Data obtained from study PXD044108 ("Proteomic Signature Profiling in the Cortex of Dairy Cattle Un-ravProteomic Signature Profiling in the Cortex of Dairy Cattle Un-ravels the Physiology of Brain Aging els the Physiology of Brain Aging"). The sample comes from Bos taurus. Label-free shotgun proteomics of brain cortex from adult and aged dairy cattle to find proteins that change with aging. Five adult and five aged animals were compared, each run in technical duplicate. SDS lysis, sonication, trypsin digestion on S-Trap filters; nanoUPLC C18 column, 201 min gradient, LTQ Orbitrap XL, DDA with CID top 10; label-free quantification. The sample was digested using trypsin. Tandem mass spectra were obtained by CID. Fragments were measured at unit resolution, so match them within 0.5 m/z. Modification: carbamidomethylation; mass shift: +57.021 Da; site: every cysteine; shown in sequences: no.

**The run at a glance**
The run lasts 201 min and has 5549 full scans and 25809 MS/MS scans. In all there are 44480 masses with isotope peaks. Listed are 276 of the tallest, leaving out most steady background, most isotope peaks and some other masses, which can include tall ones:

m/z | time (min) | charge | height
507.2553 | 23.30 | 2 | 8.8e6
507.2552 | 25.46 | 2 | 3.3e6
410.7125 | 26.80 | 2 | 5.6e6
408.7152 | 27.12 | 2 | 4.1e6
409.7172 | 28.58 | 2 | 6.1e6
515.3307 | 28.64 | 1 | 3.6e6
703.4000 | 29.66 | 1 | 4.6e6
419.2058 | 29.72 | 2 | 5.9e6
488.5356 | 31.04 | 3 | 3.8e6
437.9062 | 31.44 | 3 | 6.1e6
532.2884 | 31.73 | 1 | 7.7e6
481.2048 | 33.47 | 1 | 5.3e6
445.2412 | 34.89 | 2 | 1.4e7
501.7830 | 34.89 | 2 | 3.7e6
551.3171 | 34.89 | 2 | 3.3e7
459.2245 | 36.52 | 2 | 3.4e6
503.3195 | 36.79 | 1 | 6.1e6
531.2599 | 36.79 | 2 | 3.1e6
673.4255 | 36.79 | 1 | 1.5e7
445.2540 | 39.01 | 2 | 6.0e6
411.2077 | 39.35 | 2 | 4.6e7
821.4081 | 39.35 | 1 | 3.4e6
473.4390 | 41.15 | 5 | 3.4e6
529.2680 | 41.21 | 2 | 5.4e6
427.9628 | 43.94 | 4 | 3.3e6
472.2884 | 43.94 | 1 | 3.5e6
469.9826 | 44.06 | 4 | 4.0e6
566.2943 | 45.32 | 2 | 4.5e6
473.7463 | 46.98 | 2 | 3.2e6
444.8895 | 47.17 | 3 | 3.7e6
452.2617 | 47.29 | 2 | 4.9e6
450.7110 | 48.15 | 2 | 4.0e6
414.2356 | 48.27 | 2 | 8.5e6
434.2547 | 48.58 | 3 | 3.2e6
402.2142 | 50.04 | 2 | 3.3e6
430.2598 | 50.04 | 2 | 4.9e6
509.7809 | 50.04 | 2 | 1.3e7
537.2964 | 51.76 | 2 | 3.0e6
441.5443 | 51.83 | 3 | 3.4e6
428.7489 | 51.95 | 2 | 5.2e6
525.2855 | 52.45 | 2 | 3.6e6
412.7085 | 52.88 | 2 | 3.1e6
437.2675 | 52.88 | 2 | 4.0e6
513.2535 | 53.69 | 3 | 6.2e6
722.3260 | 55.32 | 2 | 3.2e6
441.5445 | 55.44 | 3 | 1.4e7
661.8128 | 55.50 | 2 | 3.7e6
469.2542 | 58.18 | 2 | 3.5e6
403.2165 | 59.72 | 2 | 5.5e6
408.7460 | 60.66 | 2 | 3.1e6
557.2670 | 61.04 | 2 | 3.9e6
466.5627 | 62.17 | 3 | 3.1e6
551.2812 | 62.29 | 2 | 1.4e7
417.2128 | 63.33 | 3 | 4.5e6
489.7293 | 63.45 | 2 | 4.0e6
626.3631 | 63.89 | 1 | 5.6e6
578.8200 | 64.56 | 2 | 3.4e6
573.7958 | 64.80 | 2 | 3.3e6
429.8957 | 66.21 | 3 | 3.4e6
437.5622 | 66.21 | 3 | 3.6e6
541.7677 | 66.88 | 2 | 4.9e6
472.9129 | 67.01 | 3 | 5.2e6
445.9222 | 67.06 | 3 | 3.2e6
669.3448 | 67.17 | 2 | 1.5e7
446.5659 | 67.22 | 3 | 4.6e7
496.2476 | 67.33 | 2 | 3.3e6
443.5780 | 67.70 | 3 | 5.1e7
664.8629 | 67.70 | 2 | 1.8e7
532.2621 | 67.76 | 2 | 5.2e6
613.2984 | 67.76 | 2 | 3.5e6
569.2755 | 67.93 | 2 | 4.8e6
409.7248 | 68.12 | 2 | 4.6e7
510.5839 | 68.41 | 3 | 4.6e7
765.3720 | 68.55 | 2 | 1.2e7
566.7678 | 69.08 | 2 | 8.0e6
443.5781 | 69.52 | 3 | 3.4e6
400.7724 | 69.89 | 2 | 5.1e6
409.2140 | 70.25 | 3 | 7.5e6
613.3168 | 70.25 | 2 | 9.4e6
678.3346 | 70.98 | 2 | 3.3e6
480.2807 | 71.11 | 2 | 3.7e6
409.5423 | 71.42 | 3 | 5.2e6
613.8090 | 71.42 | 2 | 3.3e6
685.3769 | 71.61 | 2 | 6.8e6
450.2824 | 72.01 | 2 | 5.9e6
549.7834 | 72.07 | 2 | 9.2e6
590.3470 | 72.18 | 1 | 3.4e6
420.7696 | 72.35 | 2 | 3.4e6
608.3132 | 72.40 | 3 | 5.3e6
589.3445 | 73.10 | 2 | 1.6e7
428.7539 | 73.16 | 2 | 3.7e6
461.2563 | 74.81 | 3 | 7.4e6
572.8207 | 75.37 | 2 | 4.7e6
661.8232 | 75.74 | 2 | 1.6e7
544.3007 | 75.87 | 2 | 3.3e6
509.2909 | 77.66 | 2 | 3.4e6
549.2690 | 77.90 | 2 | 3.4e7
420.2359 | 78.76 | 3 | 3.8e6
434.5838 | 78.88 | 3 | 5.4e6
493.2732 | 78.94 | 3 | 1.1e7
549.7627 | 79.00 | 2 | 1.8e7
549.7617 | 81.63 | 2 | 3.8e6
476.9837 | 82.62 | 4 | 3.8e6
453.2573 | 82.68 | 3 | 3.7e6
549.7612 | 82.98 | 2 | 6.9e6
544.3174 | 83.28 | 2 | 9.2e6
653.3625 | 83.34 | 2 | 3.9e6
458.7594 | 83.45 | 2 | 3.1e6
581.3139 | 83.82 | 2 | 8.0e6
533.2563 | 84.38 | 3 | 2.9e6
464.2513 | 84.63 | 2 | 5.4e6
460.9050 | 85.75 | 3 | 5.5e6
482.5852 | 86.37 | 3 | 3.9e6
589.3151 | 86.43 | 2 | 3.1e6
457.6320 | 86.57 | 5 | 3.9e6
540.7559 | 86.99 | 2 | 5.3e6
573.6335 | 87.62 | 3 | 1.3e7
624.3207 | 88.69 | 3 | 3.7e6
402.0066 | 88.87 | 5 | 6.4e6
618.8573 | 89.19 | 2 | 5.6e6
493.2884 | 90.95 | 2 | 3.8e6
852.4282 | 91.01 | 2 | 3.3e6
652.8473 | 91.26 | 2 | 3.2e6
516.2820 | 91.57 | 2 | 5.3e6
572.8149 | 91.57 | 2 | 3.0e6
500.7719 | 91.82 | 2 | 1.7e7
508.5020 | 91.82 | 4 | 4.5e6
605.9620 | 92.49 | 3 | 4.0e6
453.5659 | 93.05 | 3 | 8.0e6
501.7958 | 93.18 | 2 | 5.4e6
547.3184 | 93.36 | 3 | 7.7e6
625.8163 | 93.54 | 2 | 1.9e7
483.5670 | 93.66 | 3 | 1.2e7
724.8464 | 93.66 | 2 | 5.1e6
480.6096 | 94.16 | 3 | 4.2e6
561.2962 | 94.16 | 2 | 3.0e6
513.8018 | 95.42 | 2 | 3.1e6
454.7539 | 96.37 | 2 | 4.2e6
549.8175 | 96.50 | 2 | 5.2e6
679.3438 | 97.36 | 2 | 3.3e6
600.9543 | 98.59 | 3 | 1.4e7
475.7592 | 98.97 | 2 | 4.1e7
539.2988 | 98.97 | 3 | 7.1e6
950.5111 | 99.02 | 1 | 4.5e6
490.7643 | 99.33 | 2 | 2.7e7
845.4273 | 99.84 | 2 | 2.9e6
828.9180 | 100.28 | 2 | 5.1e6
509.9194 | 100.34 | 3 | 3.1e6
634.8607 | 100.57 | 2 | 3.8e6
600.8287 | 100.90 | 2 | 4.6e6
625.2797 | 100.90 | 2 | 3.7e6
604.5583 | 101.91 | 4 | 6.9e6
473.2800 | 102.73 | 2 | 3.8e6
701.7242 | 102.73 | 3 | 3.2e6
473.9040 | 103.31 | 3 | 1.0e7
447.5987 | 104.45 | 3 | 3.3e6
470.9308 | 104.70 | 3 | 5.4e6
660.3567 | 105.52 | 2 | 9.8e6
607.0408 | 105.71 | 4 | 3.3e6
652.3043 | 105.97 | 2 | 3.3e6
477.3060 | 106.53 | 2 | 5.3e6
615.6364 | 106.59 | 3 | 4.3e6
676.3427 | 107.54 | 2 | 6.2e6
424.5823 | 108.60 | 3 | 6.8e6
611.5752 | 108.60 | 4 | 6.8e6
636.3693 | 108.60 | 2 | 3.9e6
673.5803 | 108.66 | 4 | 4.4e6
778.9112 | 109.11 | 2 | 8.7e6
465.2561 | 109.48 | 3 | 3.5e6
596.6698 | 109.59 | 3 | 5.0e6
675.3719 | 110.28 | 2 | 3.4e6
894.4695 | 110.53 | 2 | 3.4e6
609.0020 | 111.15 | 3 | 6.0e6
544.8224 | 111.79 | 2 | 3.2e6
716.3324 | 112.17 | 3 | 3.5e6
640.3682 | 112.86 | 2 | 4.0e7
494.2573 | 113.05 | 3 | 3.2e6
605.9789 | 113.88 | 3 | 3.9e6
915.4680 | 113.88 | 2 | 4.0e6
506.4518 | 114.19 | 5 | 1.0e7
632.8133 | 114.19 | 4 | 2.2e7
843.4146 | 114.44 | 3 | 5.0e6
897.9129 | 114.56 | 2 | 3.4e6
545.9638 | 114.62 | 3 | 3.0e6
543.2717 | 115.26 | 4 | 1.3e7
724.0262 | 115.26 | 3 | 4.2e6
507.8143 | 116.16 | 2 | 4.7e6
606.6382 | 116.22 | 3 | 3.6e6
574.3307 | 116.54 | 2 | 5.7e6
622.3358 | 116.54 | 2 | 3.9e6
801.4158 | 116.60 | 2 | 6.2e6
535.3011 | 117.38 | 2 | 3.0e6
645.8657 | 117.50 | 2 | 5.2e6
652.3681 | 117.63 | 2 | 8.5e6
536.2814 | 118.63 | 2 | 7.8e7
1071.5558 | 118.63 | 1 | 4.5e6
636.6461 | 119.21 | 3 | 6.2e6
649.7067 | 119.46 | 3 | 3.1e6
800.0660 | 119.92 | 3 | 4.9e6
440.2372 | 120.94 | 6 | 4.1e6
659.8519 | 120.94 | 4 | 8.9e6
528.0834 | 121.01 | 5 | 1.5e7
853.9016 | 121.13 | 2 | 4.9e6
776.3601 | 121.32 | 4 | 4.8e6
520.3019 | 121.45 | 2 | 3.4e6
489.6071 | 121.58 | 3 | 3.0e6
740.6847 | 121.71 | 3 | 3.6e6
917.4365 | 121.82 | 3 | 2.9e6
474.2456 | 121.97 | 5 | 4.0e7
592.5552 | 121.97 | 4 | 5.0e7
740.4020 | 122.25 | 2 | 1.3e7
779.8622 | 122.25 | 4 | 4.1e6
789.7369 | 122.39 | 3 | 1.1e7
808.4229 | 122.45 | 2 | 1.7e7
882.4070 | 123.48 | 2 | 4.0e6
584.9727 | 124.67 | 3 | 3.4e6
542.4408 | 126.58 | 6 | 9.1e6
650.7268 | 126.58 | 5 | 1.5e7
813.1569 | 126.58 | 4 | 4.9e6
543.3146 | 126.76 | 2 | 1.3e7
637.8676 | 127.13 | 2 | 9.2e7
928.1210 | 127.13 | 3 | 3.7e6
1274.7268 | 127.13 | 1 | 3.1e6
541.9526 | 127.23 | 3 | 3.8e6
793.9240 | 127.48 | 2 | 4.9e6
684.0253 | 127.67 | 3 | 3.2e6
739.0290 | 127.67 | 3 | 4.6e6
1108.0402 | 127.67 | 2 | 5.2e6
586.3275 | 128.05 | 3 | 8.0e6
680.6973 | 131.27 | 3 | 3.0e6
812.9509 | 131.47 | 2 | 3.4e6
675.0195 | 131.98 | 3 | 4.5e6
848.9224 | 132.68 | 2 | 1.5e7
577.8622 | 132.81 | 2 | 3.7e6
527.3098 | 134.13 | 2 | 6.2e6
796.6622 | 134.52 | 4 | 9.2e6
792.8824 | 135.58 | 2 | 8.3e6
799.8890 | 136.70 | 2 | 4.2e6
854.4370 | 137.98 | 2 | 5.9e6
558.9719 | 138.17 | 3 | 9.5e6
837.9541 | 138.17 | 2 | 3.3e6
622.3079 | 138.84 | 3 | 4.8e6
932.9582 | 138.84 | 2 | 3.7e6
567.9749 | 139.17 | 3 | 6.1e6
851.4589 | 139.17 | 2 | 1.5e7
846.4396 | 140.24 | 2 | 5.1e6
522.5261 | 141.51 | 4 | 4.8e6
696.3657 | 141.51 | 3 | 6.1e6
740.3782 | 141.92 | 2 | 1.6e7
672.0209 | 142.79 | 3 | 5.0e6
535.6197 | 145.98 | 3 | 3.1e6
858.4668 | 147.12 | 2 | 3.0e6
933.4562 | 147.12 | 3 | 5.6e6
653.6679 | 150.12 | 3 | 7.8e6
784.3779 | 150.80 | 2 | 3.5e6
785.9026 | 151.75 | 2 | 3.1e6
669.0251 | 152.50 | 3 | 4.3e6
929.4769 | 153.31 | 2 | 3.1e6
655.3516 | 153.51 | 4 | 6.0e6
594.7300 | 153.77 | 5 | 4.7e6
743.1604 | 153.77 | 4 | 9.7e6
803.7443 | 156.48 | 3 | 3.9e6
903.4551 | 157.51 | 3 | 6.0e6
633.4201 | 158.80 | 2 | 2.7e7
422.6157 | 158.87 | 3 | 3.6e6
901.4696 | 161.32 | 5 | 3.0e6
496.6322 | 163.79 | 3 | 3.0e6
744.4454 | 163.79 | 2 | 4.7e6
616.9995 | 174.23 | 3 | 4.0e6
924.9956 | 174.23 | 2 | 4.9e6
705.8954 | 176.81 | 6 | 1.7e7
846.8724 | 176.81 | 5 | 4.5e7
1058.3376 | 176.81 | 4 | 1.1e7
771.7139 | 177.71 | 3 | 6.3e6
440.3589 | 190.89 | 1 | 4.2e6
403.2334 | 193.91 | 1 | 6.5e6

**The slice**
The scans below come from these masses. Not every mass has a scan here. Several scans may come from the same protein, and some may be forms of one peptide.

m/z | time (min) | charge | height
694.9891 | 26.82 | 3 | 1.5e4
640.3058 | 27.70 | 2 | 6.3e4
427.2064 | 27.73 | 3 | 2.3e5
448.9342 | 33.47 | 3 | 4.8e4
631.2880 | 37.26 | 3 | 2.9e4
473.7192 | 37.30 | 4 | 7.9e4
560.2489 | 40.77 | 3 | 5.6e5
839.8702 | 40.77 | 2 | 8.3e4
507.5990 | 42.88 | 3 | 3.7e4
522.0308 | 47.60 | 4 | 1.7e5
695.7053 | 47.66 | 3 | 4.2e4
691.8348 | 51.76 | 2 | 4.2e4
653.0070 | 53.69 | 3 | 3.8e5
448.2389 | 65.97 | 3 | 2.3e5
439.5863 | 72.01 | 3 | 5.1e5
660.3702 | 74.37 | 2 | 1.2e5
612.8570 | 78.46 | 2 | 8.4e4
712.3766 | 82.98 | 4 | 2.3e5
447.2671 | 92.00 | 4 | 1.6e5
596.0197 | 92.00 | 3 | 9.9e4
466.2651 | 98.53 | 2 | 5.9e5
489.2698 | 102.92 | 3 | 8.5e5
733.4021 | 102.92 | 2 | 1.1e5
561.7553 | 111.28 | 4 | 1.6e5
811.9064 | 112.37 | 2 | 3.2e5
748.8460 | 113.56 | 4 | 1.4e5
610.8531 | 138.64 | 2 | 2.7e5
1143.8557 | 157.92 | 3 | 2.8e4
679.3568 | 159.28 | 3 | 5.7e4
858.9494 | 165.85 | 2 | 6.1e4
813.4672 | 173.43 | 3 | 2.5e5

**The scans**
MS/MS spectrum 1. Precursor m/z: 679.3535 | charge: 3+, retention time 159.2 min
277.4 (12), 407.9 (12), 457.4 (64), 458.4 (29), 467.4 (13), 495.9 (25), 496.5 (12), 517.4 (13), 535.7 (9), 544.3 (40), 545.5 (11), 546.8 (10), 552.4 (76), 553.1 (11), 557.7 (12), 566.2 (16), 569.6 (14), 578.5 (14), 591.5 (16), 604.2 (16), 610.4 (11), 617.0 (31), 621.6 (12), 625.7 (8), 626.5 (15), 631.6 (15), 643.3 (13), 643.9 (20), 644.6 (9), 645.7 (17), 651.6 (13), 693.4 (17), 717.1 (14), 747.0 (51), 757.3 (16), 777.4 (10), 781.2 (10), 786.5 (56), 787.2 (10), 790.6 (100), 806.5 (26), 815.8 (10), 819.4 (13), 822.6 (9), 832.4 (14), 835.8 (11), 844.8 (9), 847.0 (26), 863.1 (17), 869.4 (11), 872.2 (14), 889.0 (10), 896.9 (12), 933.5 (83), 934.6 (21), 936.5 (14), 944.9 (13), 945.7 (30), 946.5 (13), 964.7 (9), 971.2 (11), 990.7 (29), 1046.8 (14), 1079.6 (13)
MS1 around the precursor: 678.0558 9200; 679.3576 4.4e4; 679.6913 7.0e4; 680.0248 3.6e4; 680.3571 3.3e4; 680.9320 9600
Assignment: YRLPYPEAIFEISYFK (90%)
Protein: NAD-dependent protein deacetylase sirtuin-2 (SIRT2, F6QK60)
What each peak is: y3 +YFK 457.4, y4 +S 544.3, y6 +EI 786.5, y7 +F 933.5, b5 693.4, b8++ +PEA 495.9, b9++ +I 552.4, b12++ +FEI 747.0, b13++ +S 790.6, b14++ +Y 872.2, b15++ +F 945.7, b10-H2O++ 617.0, b14-H2O++ 863.1, y4 isotope 545.5, y7 isotope 934.6

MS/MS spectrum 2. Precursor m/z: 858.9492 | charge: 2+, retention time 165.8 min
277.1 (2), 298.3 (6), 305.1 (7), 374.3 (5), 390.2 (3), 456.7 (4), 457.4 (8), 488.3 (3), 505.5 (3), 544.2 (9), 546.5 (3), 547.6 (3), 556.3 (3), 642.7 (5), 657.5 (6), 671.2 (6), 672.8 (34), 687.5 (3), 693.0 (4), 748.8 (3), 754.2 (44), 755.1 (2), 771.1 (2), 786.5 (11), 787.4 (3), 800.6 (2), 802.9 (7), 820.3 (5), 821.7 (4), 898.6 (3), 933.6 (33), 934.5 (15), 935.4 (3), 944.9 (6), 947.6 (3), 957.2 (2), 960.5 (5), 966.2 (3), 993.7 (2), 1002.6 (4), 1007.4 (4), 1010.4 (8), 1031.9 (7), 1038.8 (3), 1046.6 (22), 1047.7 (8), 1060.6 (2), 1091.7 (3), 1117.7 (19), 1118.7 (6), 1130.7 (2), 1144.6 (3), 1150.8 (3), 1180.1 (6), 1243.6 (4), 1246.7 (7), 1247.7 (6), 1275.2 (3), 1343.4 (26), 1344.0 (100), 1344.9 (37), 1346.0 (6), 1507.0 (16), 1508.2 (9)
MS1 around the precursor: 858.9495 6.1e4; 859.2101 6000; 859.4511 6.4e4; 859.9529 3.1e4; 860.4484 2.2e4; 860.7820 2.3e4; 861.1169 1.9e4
Compared with scan 1, this peptide measures about 319.15 Da lighter. The peaks in common include scan 1's y3, y4, y6 and y7. Shifted by that mass: scan 1's b5 to 374.3 (b3 here).
Assignment: LPYPEAIFEISYFK (99%)
Protein: NAD-dependent protein deacetylase sirtuin-2 (SIRT2, F6QK60)
What each peak is: y3 +YFK 457.4, y4 +S 544.2, y5 +I 657.5, y6 +E 786.5, y7 +F 933.6, y8 +I 1046.6, y9 +A 1117.7, y10 +E 1246.7, y11 +P 1344.0, y11++ 672.8, y12 +Y 1507.0, y12++ 754.2, b3 +LPY 374.3, b9 1060.6, y6 isotope 787.4, y7 isotope 934.5, y8 isotope 1047.7, y9 isotope 1118.7, y10 isotope 1247.7, y11 isotope 1344.9, y12 isotope 1508.2

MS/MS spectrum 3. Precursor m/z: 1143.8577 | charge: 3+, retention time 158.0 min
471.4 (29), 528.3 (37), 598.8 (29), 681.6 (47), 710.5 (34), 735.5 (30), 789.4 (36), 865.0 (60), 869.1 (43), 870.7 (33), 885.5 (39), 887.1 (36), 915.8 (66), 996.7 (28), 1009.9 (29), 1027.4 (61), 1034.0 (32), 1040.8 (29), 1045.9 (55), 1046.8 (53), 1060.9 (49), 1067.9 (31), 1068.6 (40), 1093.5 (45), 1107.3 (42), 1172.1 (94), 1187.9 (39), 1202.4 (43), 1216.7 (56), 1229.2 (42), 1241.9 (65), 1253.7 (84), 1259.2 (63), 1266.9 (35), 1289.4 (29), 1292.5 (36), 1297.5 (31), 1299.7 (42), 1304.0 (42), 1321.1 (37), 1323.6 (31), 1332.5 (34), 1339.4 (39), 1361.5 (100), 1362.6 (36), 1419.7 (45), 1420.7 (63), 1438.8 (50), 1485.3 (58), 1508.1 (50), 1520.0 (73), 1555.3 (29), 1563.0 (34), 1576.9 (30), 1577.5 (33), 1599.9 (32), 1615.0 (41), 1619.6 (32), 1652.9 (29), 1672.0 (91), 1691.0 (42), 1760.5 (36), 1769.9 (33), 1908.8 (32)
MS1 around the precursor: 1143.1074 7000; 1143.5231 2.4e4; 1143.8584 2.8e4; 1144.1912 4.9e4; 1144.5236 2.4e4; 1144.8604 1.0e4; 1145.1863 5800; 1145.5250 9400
Assignment: SSWVMTCAYAPSGNFVACGGLDNICSIYSLK at M+1 (50%)
Protein: Guanine nucleotide-binding protein G(I)/G(S)/G(T) subunit beta-2 (GNB2, P11017), if the peptide is right
What each peak is: y6 710.5, y14 1599.9, y16 +VA 1769.9, y16++ 885.5, y22++ 1172.1, y23++ +Y 1253.7, y24++ +A 1289.4, y26++ +TC 1419.7, y27++ +M 1485.3, b17++ 915.8, y15-H2O 1652.9

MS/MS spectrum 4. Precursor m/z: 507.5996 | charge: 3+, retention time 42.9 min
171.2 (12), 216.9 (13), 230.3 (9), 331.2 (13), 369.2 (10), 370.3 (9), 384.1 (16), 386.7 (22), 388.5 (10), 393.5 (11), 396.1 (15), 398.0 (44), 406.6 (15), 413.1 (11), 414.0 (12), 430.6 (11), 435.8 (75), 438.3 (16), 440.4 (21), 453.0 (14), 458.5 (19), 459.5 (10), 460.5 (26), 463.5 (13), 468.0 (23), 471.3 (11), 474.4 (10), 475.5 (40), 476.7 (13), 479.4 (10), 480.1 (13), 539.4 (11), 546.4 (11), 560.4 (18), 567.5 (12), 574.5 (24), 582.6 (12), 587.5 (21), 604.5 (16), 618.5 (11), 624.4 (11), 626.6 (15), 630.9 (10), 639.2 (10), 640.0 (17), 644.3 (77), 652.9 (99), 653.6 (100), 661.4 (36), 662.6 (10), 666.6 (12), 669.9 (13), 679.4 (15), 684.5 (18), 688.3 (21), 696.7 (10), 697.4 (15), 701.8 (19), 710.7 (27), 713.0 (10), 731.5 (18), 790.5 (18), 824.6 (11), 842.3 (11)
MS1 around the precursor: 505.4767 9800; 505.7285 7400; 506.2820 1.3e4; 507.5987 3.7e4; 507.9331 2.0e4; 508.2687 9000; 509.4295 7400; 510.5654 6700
Assignment: TDGKISEESDAKLK (99%)
Protein: ATP synthase F(1) complex subunit alpha, mitochondrial (ATP5F1A, P19483)
What each peak is: y3 +KLK 388.5, y5 +DA 574.5, y6 +S 661.4, y7 +E 790.5, y7++ 396.1, y8++ +E 460.5, y10++ +IS 560.4, y11++ +K 624.4, y12++ +G 652.9, y12+++ 435.8, y13++ +D 710.7, b7 731.5, b11++ 567.5, y6 isotope 662.6

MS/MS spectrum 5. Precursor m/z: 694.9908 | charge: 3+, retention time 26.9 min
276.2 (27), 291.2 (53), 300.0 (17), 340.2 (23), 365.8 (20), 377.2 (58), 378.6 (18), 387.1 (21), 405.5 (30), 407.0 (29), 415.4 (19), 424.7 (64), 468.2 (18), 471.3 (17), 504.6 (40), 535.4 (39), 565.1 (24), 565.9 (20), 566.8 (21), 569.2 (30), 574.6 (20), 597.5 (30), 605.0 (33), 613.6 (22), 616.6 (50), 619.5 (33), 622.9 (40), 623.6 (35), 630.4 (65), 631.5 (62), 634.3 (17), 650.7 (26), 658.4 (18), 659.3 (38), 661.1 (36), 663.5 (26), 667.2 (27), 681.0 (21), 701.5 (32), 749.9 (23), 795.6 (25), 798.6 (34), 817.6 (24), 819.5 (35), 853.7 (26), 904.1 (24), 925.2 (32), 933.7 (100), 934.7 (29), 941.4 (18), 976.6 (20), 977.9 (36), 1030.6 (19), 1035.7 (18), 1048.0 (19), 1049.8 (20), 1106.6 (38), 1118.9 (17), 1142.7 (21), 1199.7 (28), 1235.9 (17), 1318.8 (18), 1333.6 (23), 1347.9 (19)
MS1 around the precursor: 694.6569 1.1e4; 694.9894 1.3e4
Assignment: TDGSQKTESTAEGKEQEEK at M+1 (50%)
Protein: Matrin 3 (MATR3, A0AAA9TE63), if the peptide is right
What each peak is: y2 +EK 276.2, y3 +E 405.5, y8 976.6, y17++ 933.7, y17+++ 622.9, b10 1035.7, b11 +A 1106.6, b17++ 904.1, b5-H2O 471.3, b8++ or y7++ 424.7, y11 or b12 1235.9

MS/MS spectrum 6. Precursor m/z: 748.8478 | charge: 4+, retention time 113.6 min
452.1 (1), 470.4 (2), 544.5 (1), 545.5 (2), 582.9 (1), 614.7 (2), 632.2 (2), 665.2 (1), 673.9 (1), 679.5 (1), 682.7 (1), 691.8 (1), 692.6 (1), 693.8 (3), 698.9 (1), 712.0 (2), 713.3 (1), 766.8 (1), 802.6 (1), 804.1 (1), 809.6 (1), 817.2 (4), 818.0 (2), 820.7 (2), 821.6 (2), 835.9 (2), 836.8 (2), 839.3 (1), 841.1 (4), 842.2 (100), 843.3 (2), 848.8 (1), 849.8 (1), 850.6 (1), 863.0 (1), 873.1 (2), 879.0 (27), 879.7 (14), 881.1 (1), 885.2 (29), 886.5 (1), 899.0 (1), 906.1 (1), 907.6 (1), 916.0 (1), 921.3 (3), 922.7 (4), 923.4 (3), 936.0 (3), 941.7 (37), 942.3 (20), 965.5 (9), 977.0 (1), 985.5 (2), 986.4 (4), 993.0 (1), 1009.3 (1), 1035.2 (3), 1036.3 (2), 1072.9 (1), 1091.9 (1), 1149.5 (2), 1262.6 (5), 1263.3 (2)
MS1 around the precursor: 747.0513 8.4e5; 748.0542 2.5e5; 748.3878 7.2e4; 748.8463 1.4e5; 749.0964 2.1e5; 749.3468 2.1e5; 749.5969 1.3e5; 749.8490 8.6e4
Assignment: VAGLEPEDLVEAHGTFYTSHCISSGCR (99%)
Protein: NAD-dependent protein deacetylase sirtuin-2 (SIRT2, F6QK60)
What each peak is: y14++ 817.2, y15++ +H 885.2, y16++ +A 921.3, y17++ +E 985.5, y18++ +V 1035.2, y24+++ 922.7, y25+++ +G 941.7, b5 470.4, b18++ 965.5, y23-H2O+++ 879.0

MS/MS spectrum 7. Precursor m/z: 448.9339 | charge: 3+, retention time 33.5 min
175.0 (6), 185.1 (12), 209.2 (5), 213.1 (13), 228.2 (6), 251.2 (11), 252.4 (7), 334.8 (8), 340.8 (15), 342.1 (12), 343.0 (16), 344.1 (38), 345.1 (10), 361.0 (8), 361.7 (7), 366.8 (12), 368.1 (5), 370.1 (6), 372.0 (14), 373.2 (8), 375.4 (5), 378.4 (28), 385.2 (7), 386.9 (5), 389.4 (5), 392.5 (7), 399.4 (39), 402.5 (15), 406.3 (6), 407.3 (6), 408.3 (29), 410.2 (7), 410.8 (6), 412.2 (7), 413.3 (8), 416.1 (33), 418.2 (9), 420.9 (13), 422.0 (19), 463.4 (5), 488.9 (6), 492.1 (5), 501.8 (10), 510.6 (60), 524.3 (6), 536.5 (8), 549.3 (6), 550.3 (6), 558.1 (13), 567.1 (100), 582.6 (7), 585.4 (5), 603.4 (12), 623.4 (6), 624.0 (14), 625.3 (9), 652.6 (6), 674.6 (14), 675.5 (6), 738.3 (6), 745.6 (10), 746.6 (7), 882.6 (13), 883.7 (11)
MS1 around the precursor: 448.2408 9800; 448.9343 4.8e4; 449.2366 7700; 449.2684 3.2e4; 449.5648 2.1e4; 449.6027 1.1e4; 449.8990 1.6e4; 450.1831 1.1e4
Assignment: VLLHHAANSVKR (99%)
Protein: Succinate-semialdehyde dehydrogenase (ALDH5A1, A0AAA9TXM1)
What each peak is: y3 +VKR 402.5, y5 +NS 603.4, y6 +A 674.6, y7 +A 745.6, y8 +H 882.6, y9++ +H 510.6, y9+++ 340.8, y10++ +L 567.1, y11+++ +L 416.1, b4 463.4, b7++ +HAA 372.0, y10-H2O++ 558.1, y6 isotope 675.5

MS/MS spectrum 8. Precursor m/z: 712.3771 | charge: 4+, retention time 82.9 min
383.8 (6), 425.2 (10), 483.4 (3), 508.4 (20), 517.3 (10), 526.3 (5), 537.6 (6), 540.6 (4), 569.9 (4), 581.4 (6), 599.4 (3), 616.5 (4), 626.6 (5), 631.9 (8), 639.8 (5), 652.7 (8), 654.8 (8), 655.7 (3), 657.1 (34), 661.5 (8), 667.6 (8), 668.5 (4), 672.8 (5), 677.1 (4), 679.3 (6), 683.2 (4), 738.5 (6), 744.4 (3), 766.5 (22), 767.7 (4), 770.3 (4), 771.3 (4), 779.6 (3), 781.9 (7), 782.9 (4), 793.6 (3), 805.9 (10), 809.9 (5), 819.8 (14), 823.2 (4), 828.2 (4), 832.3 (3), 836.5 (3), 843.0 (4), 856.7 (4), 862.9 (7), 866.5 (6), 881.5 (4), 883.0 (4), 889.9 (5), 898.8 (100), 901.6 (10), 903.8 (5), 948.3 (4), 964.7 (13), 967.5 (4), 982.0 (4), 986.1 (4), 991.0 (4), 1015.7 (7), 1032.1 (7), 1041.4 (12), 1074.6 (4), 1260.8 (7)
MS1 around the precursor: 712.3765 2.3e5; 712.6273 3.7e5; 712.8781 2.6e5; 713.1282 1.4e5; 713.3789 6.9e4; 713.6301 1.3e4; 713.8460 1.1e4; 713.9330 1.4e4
Assignment: ADPALLNNHSNLKPAPAAPSTPDAAPAPK (90%)
Protein: Cell cycle exit and neuronal differentiation 1 (CEND1, Q08DC9)
What each peak is: y5 483.4, y8 +PDA 766.5, b6 581.4, b10++ 517.3, b12 +NL 1260.8, b18++ 898.8, b19+++ +P 631.9, b21++ +ST 1041.4, b10-H2O++ 508.4, y8 isotope 767.7

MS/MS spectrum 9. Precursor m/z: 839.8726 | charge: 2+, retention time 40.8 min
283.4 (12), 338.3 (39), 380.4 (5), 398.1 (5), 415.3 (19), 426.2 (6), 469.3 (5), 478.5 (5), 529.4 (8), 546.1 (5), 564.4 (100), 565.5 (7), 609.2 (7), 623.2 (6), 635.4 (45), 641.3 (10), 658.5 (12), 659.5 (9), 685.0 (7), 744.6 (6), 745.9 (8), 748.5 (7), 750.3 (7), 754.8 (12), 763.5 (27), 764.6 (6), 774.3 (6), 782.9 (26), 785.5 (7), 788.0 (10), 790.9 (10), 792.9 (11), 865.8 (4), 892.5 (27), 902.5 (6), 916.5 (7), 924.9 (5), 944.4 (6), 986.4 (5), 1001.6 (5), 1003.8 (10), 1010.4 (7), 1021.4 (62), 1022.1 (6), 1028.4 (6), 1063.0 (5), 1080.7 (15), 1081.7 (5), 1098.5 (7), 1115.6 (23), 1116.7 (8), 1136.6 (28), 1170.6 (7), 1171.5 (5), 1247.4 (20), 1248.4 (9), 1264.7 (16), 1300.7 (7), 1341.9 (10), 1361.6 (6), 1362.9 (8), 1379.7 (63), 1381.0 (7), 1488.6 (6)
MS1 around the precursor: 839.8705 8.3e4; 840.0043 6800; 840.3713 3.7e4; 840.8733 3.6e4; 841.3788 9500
Assignment: NGKDQDEEQAPEYR (99%)
Protein: Myelin-oligodendrocyte glycoprotein (MOG, P55803)
What each peak is: y2 +YR 338.3, y4 +PE 564.4, y5 +A 635.4, y6 +Q 763.5, y7 +E 892.5, y8 +E 1021.4, y9 +D 1136.6, y10 +Q 1264.7, y11 +D 1379.7, y12++ +K 754.8, y13++ +G 782.9, b4 415.3, b6 +QD 658.5, b8 +EE 916.5, b10 +QA 1115.6, b4-NH3 398.1, b6-NH3 641.3, b10-NH3 1098.5, y4 isotope 565.5, y6 isotope 764.6, b10 isotope 1116.7

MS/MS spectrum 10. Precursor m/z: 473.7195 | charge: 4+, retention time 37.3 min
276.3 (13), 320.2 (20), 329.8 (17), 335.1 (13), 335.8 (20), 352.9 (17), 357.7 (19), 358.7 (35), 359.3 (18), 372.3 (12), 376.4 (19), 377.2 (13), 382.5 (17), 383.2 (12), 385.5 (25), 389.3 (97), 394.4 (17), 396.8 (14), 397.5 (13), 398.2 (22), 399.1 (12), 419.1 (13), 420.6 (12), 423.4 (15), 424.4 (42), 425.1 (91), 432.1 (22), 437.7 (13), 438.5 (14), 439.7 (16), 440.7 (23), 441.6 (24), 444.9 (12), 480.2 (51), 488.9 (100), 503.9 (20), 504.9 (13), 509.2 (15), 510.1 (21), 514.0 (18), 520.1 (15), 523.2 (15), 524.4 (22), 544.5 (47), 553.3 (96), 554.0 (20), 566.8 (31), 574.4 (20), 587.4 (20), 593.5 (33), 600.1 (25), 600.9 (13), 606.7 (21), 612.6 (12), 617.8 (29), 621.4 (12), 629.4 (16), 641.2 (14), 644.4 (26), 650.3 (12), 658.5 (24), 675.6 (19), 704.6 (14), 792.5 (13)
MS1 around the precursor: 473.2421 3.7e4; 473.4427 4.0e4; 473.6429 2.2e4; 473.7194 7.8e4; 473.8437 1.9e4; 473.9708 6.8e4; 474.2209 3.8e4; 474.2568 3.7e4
Assignment: NGKDQDEEQAPEYRGR (99%)
Protein: Myelin-oligodendrocyte glycoprotein (MOG, P55803)
What each peak is: y6++ 389.3, y7++ +A 425.1, y8++ +Q 488.9, y9++ +E 553.3, y10++ +E 617.8, y15+++ 593.5, b7++ 394.4, b11++ 606.7

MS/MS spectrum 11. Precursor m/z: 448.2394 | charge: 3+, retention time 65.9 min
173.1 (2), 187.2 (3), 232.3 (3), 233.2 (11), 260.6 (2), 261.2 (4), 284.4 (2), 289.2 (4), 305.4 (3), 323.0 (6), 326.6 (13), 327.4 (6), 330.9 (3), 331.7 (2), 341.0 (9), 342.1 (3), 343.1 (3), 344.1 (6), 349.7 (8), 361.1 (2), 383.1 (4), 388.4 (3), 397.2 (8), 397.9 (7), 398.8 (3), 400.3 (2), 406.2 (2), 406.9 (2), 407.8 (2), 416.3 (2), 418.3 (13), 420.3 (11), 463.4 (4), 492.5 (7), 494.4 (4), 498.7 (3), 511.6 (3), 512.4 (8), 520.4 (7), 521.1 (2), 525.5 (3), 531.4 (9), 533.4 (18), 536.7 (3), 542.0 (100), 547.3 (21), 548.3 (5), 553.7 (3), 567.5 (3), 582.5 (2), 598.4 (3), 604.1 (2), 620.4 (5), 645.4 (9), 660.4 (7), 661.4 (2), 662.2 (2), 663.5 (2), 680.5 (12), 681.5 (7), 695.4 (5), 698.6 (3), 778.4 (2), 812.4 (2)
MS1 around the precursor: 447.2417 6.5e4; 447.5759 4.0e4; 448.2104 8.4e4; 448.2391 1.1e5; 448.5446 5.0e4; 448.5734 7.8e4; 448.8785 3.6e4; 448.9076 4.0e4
Assignment: EGYNKAVYTGIK (75%)
Protein: Polysaccharide biosynthesis domain containing 1 (PBDC1, F1MV85), if the peptide is right
What each peak is: y4 418.3, y6 +VY 680.5, y6++ 341.0, b2 +EG 187.2, b10++ 542.0, y4-H2O 400.3, b10-H2O++ 533.4

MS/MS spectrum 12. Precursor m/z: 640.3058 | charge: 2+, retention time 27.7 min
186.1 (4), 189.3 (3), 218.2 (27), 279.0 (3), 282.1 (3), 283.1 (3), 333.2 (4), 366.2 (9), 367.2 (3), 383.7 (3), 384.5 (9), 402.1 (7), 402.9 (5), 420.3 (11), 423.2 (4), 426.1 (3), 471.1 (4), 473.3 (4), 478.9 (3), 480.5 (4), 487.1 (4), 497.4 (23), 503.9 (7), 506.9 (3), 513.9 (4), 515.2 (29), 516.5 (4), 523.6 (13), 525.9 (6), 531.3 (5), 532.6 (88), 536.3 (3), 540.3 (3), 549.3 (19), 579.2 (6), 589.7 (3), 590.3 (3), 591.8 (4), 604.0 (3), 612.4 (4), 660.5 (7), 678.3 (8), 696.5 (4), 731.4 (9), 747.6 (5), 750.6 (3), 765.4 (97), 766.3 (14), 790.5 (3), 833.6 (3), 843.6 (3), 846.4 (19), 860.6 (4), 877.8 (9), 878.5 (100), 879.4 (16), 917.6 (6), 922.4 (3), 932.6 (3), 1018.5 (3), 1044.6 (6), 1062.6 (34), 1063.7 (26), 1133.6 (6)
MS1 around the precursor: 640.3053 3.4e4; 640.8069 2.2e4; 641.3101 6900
Compared with scan 4, this peptide measures about 241.18 Da lighter. The peaks in common include scan 4's b7. Moved by the same mass, divided by the ion's charge: scan 4's y5 to 333.2 (y3 here), y6 to 420.3 (y4 here), y7 to 549.3 (y5 here), y11++ to 503.9 (y9++ here), y12++ to 532.6 (y10++ here).
Assignment: TDGKISEESDAK (99%)
Protein: ATP synthase F(1) complex subunit alpha, mitochondrial (ATP5F1A, P19483)
What each peak is: y2 +AK 218.2, y3 +D 333.2, y4 +S 420.3, y5 +E 549.3, y6 +E 678.3, y7 +S 765.4, y8 +I 878.5, y9++ +K 503.9, y10++ +G 532.6, b5 515.2, b7 +SE 731.4, b7++ 366.2, b10 +ESD 1062.6, b11 +A 1133.6, y5-H2O 531.3, b5-H2O 497.4, b10-H2O 1044.6, a2 189.3, y7 isotope 766.3, y8 isotope 879.4

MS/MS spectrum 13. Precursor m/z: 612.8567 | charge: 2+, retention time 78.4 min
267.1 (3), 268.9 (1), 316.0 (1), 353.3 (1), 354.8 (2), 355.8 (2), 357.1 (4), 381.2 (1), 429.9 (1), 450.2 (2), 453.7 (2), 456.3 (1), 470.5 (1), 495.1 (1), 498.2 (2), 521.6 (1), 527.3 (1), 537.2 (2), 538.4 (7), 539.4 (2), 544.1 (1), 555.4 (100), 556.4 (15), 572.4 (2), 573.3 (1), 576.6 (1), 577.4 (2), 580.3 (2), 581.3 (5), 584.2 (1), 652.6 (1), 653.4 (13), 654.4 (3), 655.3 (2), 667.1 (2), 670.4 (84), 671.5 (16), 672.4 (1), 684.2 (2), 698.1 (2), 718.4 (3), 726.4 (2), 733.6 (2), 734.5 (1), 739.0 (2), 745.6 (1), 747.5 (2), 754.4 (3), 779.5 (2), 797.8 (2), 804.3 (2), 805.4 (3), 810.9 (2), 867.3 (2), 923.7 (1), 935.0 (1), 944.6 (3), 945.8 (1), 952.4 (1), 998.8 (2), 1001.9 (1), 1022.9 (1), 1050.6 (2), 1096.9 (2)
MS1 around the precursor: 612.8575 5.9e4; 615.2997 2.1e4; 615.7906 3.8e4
Assignment: RGVIEDPALVR (40%)
Protein: NADH dehydrogenase [ubiquinone] 1 beta subcomplex subunit 4 (NDUFB4, P48305), if the peptide is right
What each peak is: y5 555.4, y6 +D 670.4, b6-NH3 or y6-NH3 653.4, y5 isotope 556.4, y6 isotope 671.5

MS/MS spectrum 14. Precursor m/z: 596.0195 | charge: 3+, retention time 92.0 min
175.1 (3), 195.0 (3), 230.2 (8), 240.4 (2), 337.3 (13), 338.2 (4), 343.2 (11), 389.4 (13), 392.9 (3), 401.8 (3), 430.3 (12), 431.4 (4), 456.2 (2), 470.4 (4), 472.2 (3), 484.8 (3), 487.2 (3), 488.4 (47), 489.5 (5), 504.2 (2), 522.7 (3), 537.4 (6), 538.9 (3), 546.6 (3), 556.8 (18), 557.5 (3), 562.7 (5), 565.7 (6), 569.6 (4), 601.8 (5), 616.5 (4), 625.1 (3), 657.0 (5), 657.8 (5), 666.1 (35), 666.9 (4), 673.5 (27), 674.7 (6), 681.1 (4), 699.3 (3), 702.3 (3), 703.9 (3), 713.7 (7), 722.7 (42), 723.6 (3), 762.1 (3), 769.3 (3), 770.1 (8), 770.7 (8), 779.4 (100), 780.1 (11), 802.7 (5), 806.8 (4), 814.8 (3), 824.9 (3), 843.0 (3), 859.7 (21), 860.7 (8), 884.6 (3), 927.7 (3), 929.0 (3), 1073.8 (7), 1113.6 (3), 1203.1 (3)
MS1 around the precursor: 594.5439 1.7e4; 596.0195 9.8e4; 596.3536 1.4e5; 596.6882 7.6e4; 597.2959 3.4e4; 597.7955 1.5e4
Assignment: TQLLKETIGEGKVTLR (99%)
Protein: Myelin-oligodendrocyte glycoprotein (MOG, P55803)
What each peak is: y1 +R 175.1, y3 +TL 389.4, y4 +V 488.4, y5 +K 616.5, y6 +G 673.5, y6++ 337.3, y7 +E 802.7, y8 +G 859.7, y8++ 430.3, y9++ +I 487.2, y10 +T 1073.8, y10++ 537.4, y12++ +KE 666.1, y13++ +L 722.7, y14++ +L 779.4, b2 +TQ 230.2, b3 +L 343.2, b8 927.7, b15++ 806.8, y4-H2O 470.4, y14-H2O++ 770.1, y4 isotope 489.5, y6 isotope 674.7, y8 isotope 860.7

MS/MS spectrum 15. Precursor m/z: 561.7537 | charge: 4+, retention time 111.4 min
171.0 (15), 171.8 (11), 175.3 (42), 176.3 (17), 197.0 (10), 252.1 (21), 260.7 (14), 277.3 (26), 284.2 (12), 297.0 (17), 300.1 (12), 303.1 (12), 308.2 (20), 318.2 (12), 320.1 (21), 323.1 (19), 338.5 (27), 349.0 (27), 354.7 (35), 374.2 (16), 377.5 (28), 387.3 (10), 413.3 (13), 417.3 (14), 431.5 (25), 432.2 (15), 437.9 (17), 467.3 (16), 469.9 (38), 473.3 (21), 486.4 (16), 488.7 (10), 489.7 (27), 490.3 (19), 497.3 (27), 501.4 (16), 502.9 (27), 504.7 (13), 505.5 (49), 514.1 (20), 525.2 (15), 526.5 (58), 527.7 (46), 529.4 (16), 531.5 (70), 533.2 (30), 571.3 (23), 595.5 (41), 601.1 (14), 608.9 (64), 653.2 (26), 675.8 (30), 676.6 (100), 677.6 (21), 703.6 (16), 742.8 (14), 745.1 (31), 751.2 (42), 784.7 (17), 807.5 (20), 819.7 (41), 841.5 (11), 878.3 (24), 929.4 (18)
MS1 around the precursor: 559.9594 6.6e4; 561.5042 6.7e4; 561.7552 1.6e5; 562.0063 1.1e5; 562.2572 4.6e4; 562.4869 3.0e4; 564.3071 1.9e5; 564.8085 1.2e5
Assignment: SQQERDPWYDWDHPDLR at M+1 (50%); SQQERDPWYDWDHPDLR(cit) (25%); SQQER(cit)DPWYDWDHPDLR (5%)
Protein: NADH dehydrogenase [ubiquinone] 1 beta subcomplex subunit 8, mitochondrial (NDUFB8, Q02372), if the peptide is right
What each peak is (top candidate): y1 +R 175.3, y7++ 469.9, y8++ +D 527.7, y9++ +Y 608.9, b4 473.3, b7 +RDP 841.5, b9++ +WY 595.5

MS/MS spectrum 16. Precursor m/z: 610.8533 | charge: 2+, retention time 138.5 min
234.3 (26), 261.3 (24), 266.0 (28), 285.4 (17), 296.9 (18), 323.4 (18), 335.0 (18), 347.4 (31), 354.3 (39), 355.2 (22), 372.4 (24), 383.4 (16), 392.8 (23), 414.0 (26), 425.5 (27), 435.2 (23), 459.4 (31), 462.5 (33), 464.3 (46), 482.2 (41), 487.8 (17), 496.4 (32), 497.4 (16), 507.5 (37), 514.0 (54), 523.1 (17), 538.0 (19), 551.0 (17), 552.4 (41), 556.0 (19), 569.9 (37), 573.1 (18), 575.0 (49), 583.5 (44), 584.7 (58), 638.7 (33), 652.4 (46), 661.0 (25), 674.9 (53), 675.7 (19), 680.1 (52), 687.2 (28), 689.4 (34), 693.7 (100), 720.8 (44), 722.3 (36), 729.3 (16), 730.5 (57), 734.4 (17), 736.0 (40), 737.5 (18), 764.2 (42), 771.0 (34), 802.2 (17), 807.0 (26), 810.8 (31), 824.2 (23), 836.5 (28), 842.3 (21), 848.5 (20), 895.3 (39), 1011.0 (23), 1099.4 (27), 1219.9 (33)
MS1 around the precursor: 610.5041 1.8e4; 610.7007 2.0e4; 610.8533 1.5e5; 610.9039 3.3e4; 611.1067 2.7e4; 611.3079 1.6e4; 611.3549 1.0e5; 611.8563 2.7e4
Assignment: unidentified

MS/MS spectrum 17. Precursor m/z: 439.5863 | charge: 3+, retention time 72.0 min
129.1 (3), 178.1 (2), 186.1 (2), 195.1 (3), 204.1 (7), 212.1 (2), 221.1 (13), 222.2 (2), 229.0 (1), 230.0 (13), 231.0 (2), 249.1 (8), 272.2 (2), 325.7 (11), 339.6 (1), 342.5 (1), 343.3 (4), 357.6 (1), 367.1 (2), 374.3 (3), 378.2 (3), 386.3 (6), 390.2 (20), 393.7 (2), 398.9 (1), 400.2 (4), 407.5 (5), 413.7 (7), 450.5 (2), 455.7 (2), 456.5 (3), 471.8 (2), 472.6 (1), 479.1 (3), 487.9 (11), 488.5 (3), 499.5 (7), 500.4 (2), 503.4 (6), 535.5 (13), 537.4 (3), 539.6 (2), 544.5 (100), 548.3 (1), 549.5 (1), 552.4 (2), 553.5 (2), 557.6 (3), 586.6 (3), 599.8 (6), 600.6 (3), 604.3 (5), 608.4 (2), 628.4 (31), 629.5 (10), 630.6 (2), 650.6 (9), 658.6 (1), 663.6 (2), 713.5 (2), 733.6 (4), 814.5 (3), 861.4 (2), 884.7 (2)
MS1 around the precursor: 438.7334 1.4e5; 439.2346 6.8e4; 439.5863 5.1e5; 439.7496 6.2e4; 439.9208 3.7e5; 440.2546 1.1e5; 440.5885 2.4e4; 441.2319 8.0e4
Relative to scan 14, this peptide measures about 469.30 Da lighter. The peaks in common include scan 14's b2 and b3. Moved by the same mass, divided by the ion's charge: scan 14's y6 to 204.1 (y2 here), y8 to 390.2 (y4 here), y10 to 604.3 (y6 here), y13++ to 487.9 (y9++ here), y14++ to 544.5 (y10++ here).
Assignment: TQLLKETIGEGK (99%)
Protein: Myelin-oligodendrocyte glycoprotein (MOG, P55803)
What each peak is: y2 +GK 204.1, y4 +GE 390.2, y5 +I 503.4, y6 +T 604.3, y7 +E 733.6, y9++ +LK 487.9, y9+++ 325.7, y10++ +L 544.5, b2 +TQ 230.0, b3 +L 343.3, b7 814.5, b10++ +IGE 557.6, y1-H2O 129.1, y10-H2O++ 535.5, b2-H2O 212.1

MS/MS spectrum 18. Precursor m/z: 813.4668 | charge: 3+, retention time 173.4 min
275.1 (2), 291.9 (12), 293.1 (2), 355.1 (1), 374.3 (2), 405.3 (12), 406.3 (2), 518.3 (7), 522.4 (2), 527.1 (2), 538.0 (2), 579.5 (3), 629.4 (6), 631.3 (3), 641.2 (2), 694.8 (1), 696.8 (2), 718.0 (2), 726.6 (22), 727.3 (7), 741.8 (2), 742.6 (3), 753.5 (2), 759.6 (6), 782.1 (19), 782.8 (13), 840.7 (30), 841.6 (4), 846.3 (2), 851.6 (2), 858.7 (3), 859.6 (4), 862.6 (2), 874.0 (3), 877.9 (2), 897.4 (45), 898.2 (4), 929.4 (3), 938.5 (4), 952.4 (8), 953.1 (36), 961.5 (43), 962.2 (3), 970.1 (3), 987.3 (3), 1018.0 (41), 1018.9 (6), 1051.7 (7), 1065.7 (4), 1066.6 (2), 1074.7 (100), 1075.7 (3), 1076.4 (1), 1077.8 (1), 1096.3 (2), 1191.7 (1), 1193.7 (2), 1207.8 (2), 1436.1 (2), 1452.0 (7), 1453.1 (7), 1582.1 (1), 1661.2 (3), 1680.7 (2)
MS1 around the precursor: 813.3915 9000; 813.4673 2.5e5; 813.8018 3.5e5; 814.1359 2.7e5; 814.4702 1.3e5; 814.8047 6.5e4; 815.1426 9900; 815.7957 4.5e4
Assignment: YQLLQLVEPFGVISNHLILNK (99%)
Protein: Matrin 3 (MATR3, A0AAA9TE63)
What each peak is: y8 938.5, y9 +I 1051.7, y11 +GV 1207.8, y13 +PF 1452.0, y13++ 726.6, y15++ +VE 840.7, y16++ +L 897.4, y17++ +Q 961.5, y17+++ 641.2, y18++ +L 1018.0, b3 +YQL 405.3, b4 +L 518.3, b6 +QL 759.6, b7 +V 858.7, y14-H2O++ 782.1, y14-NH3++ 782.8, b5-NH3 629.4, b2 or y5-H2O++ 291.9, b3 isotope 406.3, y13 isotope 1453.1

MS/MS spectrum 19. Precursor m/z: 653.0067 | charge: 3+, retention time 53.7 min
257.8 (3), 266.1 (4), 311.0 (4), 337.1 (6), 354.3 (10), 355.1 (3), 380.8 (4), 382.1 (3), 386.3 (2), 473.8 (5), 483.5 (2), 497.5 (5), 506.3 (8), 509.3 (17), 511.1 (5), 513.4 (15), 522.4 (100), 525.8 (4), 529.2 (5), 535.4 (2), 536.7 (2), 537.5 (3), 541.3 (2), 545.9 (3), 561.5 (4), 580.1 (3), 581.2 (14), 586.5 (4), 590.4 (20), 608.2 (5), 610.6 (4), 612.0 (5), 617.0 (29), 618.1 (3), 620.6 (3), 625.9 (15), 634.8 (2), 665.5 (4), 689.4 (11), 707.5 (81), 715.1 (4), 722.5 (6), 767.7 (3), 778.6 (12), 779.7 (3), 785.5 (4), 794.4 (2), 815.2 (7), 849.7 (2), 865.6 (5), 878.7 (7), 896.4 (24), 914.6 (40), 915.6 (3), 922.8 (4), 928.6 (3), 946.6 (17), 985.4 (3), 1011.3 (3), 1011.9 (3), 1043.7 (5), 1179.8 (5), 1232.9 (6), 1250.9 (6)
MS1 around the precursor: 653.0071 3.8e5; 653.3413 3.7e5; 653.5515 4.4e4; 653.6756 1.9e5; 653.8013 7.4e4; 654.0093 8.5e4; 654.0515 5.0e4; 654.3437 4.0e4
Assignment: EAQAEKQEPPAAPTPPPAK (99%)
Protein: Cell cycle exit and neuronal differentiation 1 (CEND1, Q08DC9)
What each peak is: y5 509.3, y7 +PT 707.5, y7++ 354.3, y8 +A 778.6, y9 +A 849.7, y10 +P 946.6, y10++ 473.8, y11 +P 1043.7, y11++ 522.4, y14++ +KQE 715.1, y16++ +AE 815.2, b7 785.5, b9++ +EP 506.3, b11 +PA 1179.8, b11++ 590.4, b12++ +A 625.9, y7-H2O 689.4, y11-H2O++ 513.4, b8-H2O 896.4, b12-H2O++ 617.0, b8 or y18++ 914.6

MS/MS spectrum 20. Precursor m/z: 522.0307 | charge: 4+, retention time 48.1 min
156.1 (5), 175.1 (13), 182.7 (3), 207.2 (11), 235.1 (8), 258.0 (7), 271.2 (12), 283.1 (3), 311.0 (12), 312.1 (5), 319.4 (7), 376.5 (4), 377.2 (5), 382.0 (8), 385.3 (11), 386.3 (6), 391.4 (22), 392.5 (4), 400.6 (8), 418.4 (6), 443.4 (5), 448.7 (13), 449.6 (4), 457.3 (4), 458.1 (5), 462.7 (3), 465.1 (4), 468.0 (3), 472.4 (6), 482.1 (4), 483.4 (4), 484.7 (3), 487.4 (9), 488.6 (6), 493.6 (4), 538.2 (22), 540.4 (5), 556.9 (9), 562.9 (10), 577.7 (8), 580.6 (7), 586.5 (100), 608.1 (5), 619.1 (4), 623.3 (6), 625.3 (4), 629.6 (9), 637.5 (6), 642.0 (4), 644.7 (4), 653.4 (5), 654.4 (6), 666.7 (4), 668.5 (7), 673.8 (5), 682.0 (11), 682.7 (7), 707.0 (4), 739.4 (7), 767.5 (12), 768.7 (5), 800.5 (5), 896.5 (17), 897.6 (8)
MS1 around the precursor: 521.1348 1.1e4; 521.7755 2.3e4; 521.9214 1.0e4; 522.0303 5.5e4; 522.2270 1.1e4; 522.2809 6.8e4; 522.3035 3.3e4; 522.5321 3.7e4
Compared with scan 19, this peptide measures about 128.10 Da heavier. Shifted by that mass, divided by the ion's charge: that scan's y5 to 637.5 (y6 here), y10++ to 538.2 (y11++ here), y11++ to 586.5 (y12++ here).
Assignment: EAQAEKQEPPAAPTPPPAKK (90%)
Protein: Cell cycle exit and neuronal differentiation 1 (CEND1, Q08DC9)
What each peak is: y4 443.4, y5 +P 540.4, y6 +P 637.5, y11++ 538.2, y12++ +P 586.5, y12+++ 391.4, y16+++ 562.9, b3-H2O 311.0, b4-H2O 382.0, b7-H2O 767.5, b8-H2O 896.5, b7-H2O isotope 768.7, b8-H2O isotope 897.6

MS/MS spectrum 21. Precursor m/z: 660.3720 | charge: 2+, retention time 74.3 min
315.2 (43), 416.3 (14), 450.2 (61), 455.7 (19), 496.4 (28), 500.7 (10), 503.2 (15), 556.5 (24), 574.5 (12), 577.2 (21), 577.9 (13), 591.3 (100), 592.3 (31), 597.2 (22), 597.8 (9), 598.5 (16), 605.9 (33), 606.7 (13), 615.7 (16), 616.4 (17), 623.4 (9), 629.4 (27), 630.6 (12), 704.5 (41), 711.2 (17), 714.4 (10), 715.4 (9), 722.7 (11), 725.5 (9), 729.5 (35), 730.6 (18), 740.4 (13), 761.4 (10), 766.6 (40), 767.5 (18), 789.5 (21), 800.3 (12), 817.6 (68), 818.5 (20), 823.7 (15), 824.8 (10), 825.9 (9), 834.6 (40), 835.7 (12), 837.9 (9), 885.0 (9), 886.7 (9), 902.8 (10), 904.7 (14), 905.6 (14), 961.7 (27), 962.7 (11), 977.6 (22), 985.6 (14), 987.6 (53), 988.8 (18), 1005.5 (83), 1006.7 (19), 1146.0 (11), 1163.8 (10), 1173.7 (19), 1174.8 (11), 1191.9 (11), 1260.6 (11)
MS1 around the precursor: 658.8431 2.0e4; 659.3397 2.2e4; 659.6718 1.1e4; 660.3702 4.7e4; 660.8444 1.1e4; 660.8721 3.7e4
Assignment: RVYGDIISTPAK (99%)
Protein: Succinate-semialdehyde dehydrogenase (ALDH5A1, A0AAA9TXM1)
What each peak is: y3 +PAK 315.2, y4 +T 416.3, y5 +S 503.2, y6 +I 616.4, y7 +I 729.5, y11 1163.8, b5 591.3, b6 +I 704.5, b7 +I 817.6, b8 +S 904.7, b9 +T 1005.5, b11 +PA 1173.7, b9-H2O 987.6, b5 isotope 592.3, y7 isotope 730.6, b7 isotope 818.5, b9-H2O isotope 988.8, b9 isotope 1006.7, b11 isotope 1174.8

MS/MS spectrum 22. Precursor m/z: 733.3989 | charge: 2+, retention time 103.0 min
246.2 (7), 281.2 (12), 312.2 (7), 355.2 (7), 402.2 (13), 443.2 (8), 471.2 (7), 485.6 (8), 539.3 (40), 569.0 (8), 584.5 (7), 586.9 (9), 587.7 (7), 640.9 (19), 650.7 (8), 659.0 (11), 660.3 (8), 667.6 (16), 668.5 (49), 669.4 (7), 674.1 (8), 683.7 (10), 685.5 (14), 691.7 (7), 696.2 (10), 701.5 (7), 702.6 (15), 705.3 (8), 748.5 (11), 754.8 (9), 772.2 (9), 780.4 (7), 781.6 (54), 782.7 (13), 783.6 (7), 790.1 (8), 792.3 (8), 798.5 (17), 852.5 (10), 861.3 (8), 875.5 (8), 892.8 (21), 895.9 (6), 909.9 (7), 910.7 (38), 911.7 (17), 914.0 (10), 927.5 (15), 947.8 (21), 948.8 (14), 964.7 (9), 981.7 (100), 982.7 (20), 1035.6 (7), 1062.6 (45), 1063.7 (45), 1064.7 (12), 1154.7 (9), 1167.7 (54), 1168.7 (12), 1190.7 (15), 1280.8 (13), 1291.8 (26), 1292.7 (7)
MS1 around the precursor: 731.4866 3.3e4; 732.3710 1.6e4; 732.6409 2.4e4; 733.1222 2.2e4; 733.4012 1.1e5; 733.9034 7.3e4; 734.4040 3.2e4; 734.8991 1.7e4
Assignment: GKLWAEIENLHR (99%)
Protein: Myelin-oligodendrocyte glycoprotein (MOG, P55803)
What each peak is: y2 +HR 312.2, y4 +NL 539.3, y5 +E 668.5, y6 +I 781.6, y7 +E 910.7, y8 +A 981.7, y9 +W 1167.7, y9++ 584.5, y10 +L 1280.8, y10++ 640.9, y11++ +K 705.3, b6 685.5, b7 +I 798.5, b8 +E 927.5, b10 +NL 1154.7, b11 +H 1291.8, y11-H2O++ 696.2, b3-H2O 281.2, y5 isotope 669.4, y6 isotope 782.7, y7 isotope 911.7, y8 isotope 982.7, y9 isotope 1168.7, b11 isotope 1292.7

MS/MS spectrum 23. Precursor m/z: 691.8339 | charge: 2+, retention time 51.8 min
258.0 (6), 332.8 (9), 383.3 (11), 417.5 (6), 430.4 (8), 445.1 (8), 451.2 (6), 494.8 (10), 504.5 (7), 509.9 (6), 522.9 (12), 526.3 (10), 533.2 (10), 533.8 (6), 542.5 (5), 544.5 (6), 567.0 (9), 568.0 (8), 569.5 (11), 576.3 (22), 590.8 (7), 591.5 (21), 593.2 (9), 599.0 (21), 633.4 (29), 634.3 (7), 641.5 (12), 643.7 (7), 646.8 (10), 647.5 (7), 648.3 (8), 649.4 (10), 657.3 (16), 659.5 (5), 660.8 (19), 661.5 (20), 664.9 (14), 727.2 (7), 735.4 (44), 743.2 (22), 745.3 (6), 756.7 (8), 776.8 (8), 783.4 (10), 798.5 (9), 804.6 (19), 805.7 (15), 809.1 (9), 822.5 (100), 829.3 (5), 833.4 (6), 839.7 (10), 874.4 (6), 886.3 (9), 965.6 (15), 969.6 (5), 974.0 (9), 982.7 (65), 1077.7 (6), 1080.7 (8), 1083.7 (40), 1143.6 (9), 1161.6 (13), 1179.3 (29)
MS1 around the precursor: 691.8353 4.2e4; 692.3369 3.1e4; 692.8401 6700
Assignment: VSITCSGSSSNVGK (99%)
Protein: a variant or close relative of Immunoglobulin light chain, lambda gene cluster (IGL@, Q1RMN8)
What each peak is: y4 417.5, y5 +S 504.5, y6 +S 591.5, y8 +GS 735.4, y9 +S 822.5, y10 +C 982.7, y11 +T 1083.7, y11++ 542.5, y12++ +I 599.0, b6 648.3, b11 1080.7, y10-NH3 965.6, b4-H2O 383.3, b12-H2O 1161.6

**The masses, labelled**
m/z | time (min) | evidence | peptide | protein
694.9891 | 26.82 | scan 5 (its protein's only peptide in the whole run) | TDGSQKTESTAEGKEQEEK at M+1 (only a guess) | MATR3, if the peptide is right (rests on one peptide)
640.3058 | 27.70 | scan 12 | TDGKISEESDAK | ATP5F1A
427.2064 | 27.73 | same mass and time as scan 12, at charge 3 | TDGKISEESDAK | ATP5F1A
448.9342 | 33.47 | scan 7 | VLLHHAANSVKR | ALDH5A1
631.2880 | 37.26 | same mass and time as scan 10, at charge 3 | NGKDQDEEQAPEYRGR | MOG
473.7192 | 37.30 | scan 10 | NGKDQDEEQAPEYRGR | MOG
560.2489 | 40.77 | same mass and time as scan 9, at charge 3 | NGKDQDEEQAPEYR | MOG
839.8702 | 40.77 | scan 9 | NGKDQDEEQAPEYR | MOG
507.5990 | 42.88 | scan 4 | TDGKISEESDAKLK | ATP5F1A
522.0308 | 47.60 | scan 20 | EAQAEKQEPPAAPTPPPAKK | CEND1
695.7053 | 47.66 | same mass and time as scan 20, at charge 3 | EAQAEKQEPPAAPTPPPAKK | CEND1
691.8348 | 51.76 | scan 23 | VSITCSGSSSNVGK | a variant or close relative of IGL@
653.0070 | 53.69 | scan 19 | EAQAEKQEPPAAPTPPPAK | CEND1
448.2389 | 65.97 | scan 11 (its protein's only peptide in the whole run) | EGYNKAVYTGIK (uncertain) | PBDC1, if the peptide is right (rests on one peptide)
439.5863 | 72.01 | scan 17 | TQLLKETIGEGK | MOG
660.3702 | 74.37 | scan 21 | RVYGDIISTPAK | ALDH5A1
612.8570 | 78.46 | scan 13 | RGVIEDPALVR (only a guess) | NDUFB4, if the peptide is right
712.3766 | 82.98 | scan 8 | ADPALLNNHSNLKPAPAAPSTPDAAPAPK | CEND1
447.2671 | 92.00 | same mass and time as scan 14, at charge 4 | TQLLKETIGEGKVTLR | MOG
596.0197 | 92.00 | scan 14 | TQLLKETIGEGKVTLR | MOG
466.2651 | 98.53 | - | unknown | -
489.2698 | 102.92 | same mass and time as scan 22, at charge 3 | GKLWAEIENLHR | MOG
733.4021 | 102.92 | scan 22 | GKLWAEIENLHR | MOG
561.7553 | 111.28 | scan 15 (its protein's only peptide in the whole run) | SQQERDPWYDWDHPDLR at M+1 (uncertain) | NDUFB8, if the peptide is right (rests on one peptide)
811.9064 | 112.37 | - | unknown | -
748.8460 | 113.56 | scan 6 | VAGLEPEDLVEAHGTFYTSHCISSGCR | SIRT2
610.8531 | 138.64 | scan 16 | unknown | -
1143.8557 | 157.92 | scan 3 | SSWVMTCAYAPSGNFVACGGLDNICSIYSLK at M+1 (uncertain) | GNB2, if the peptide is right
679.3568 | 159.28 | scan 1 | YRLPYPEAIFEISYFK | SIRT2
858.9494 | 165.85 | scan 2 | LPYPEAIFEISYFK | SIRT2
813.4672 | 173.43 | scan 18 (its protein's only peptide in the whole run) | YQLLQLVEPFGVISNHLILNK | MATR3 (rests on one peptide)

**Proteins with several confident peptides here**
- Scans 1, 2 and 6: 3 peptides of NAD-dependent protein deacetylase sirtuin-2 (SIRT2, F6QK60). These scans cover residues 177-192 and 242-268 of its 457 residues.
- Scans 4 and 12: 2 peptides of ATP synthase F(1) complex subunit alpha, mitochondrial (ATP5F1A, P19483). These scans cover residues 528-541 of its 553 residues.
- Scans 7 and 21: 2 peptides of Succinate-semialdehyde dehydrogenase (ALDH5A1, A0AAA9TXM1). These scans cover residues 164-175 and 282-293 of its 526 residues.
- Scans 8, 19 and 20: 3 peptides of Cell cycle exit and neuronal differentiation 1 (CEND1, Q08DC9). These scans cover residues 40-59 and 64-92 of its 146 residues.
- Scans 9, 10, 14, 17 and 22: 5 peptides of Myelin-oligodendrocyte glycoprotein (MOG, P55803). These scans cover residues 81-112 and 183-194 of its 246 residues.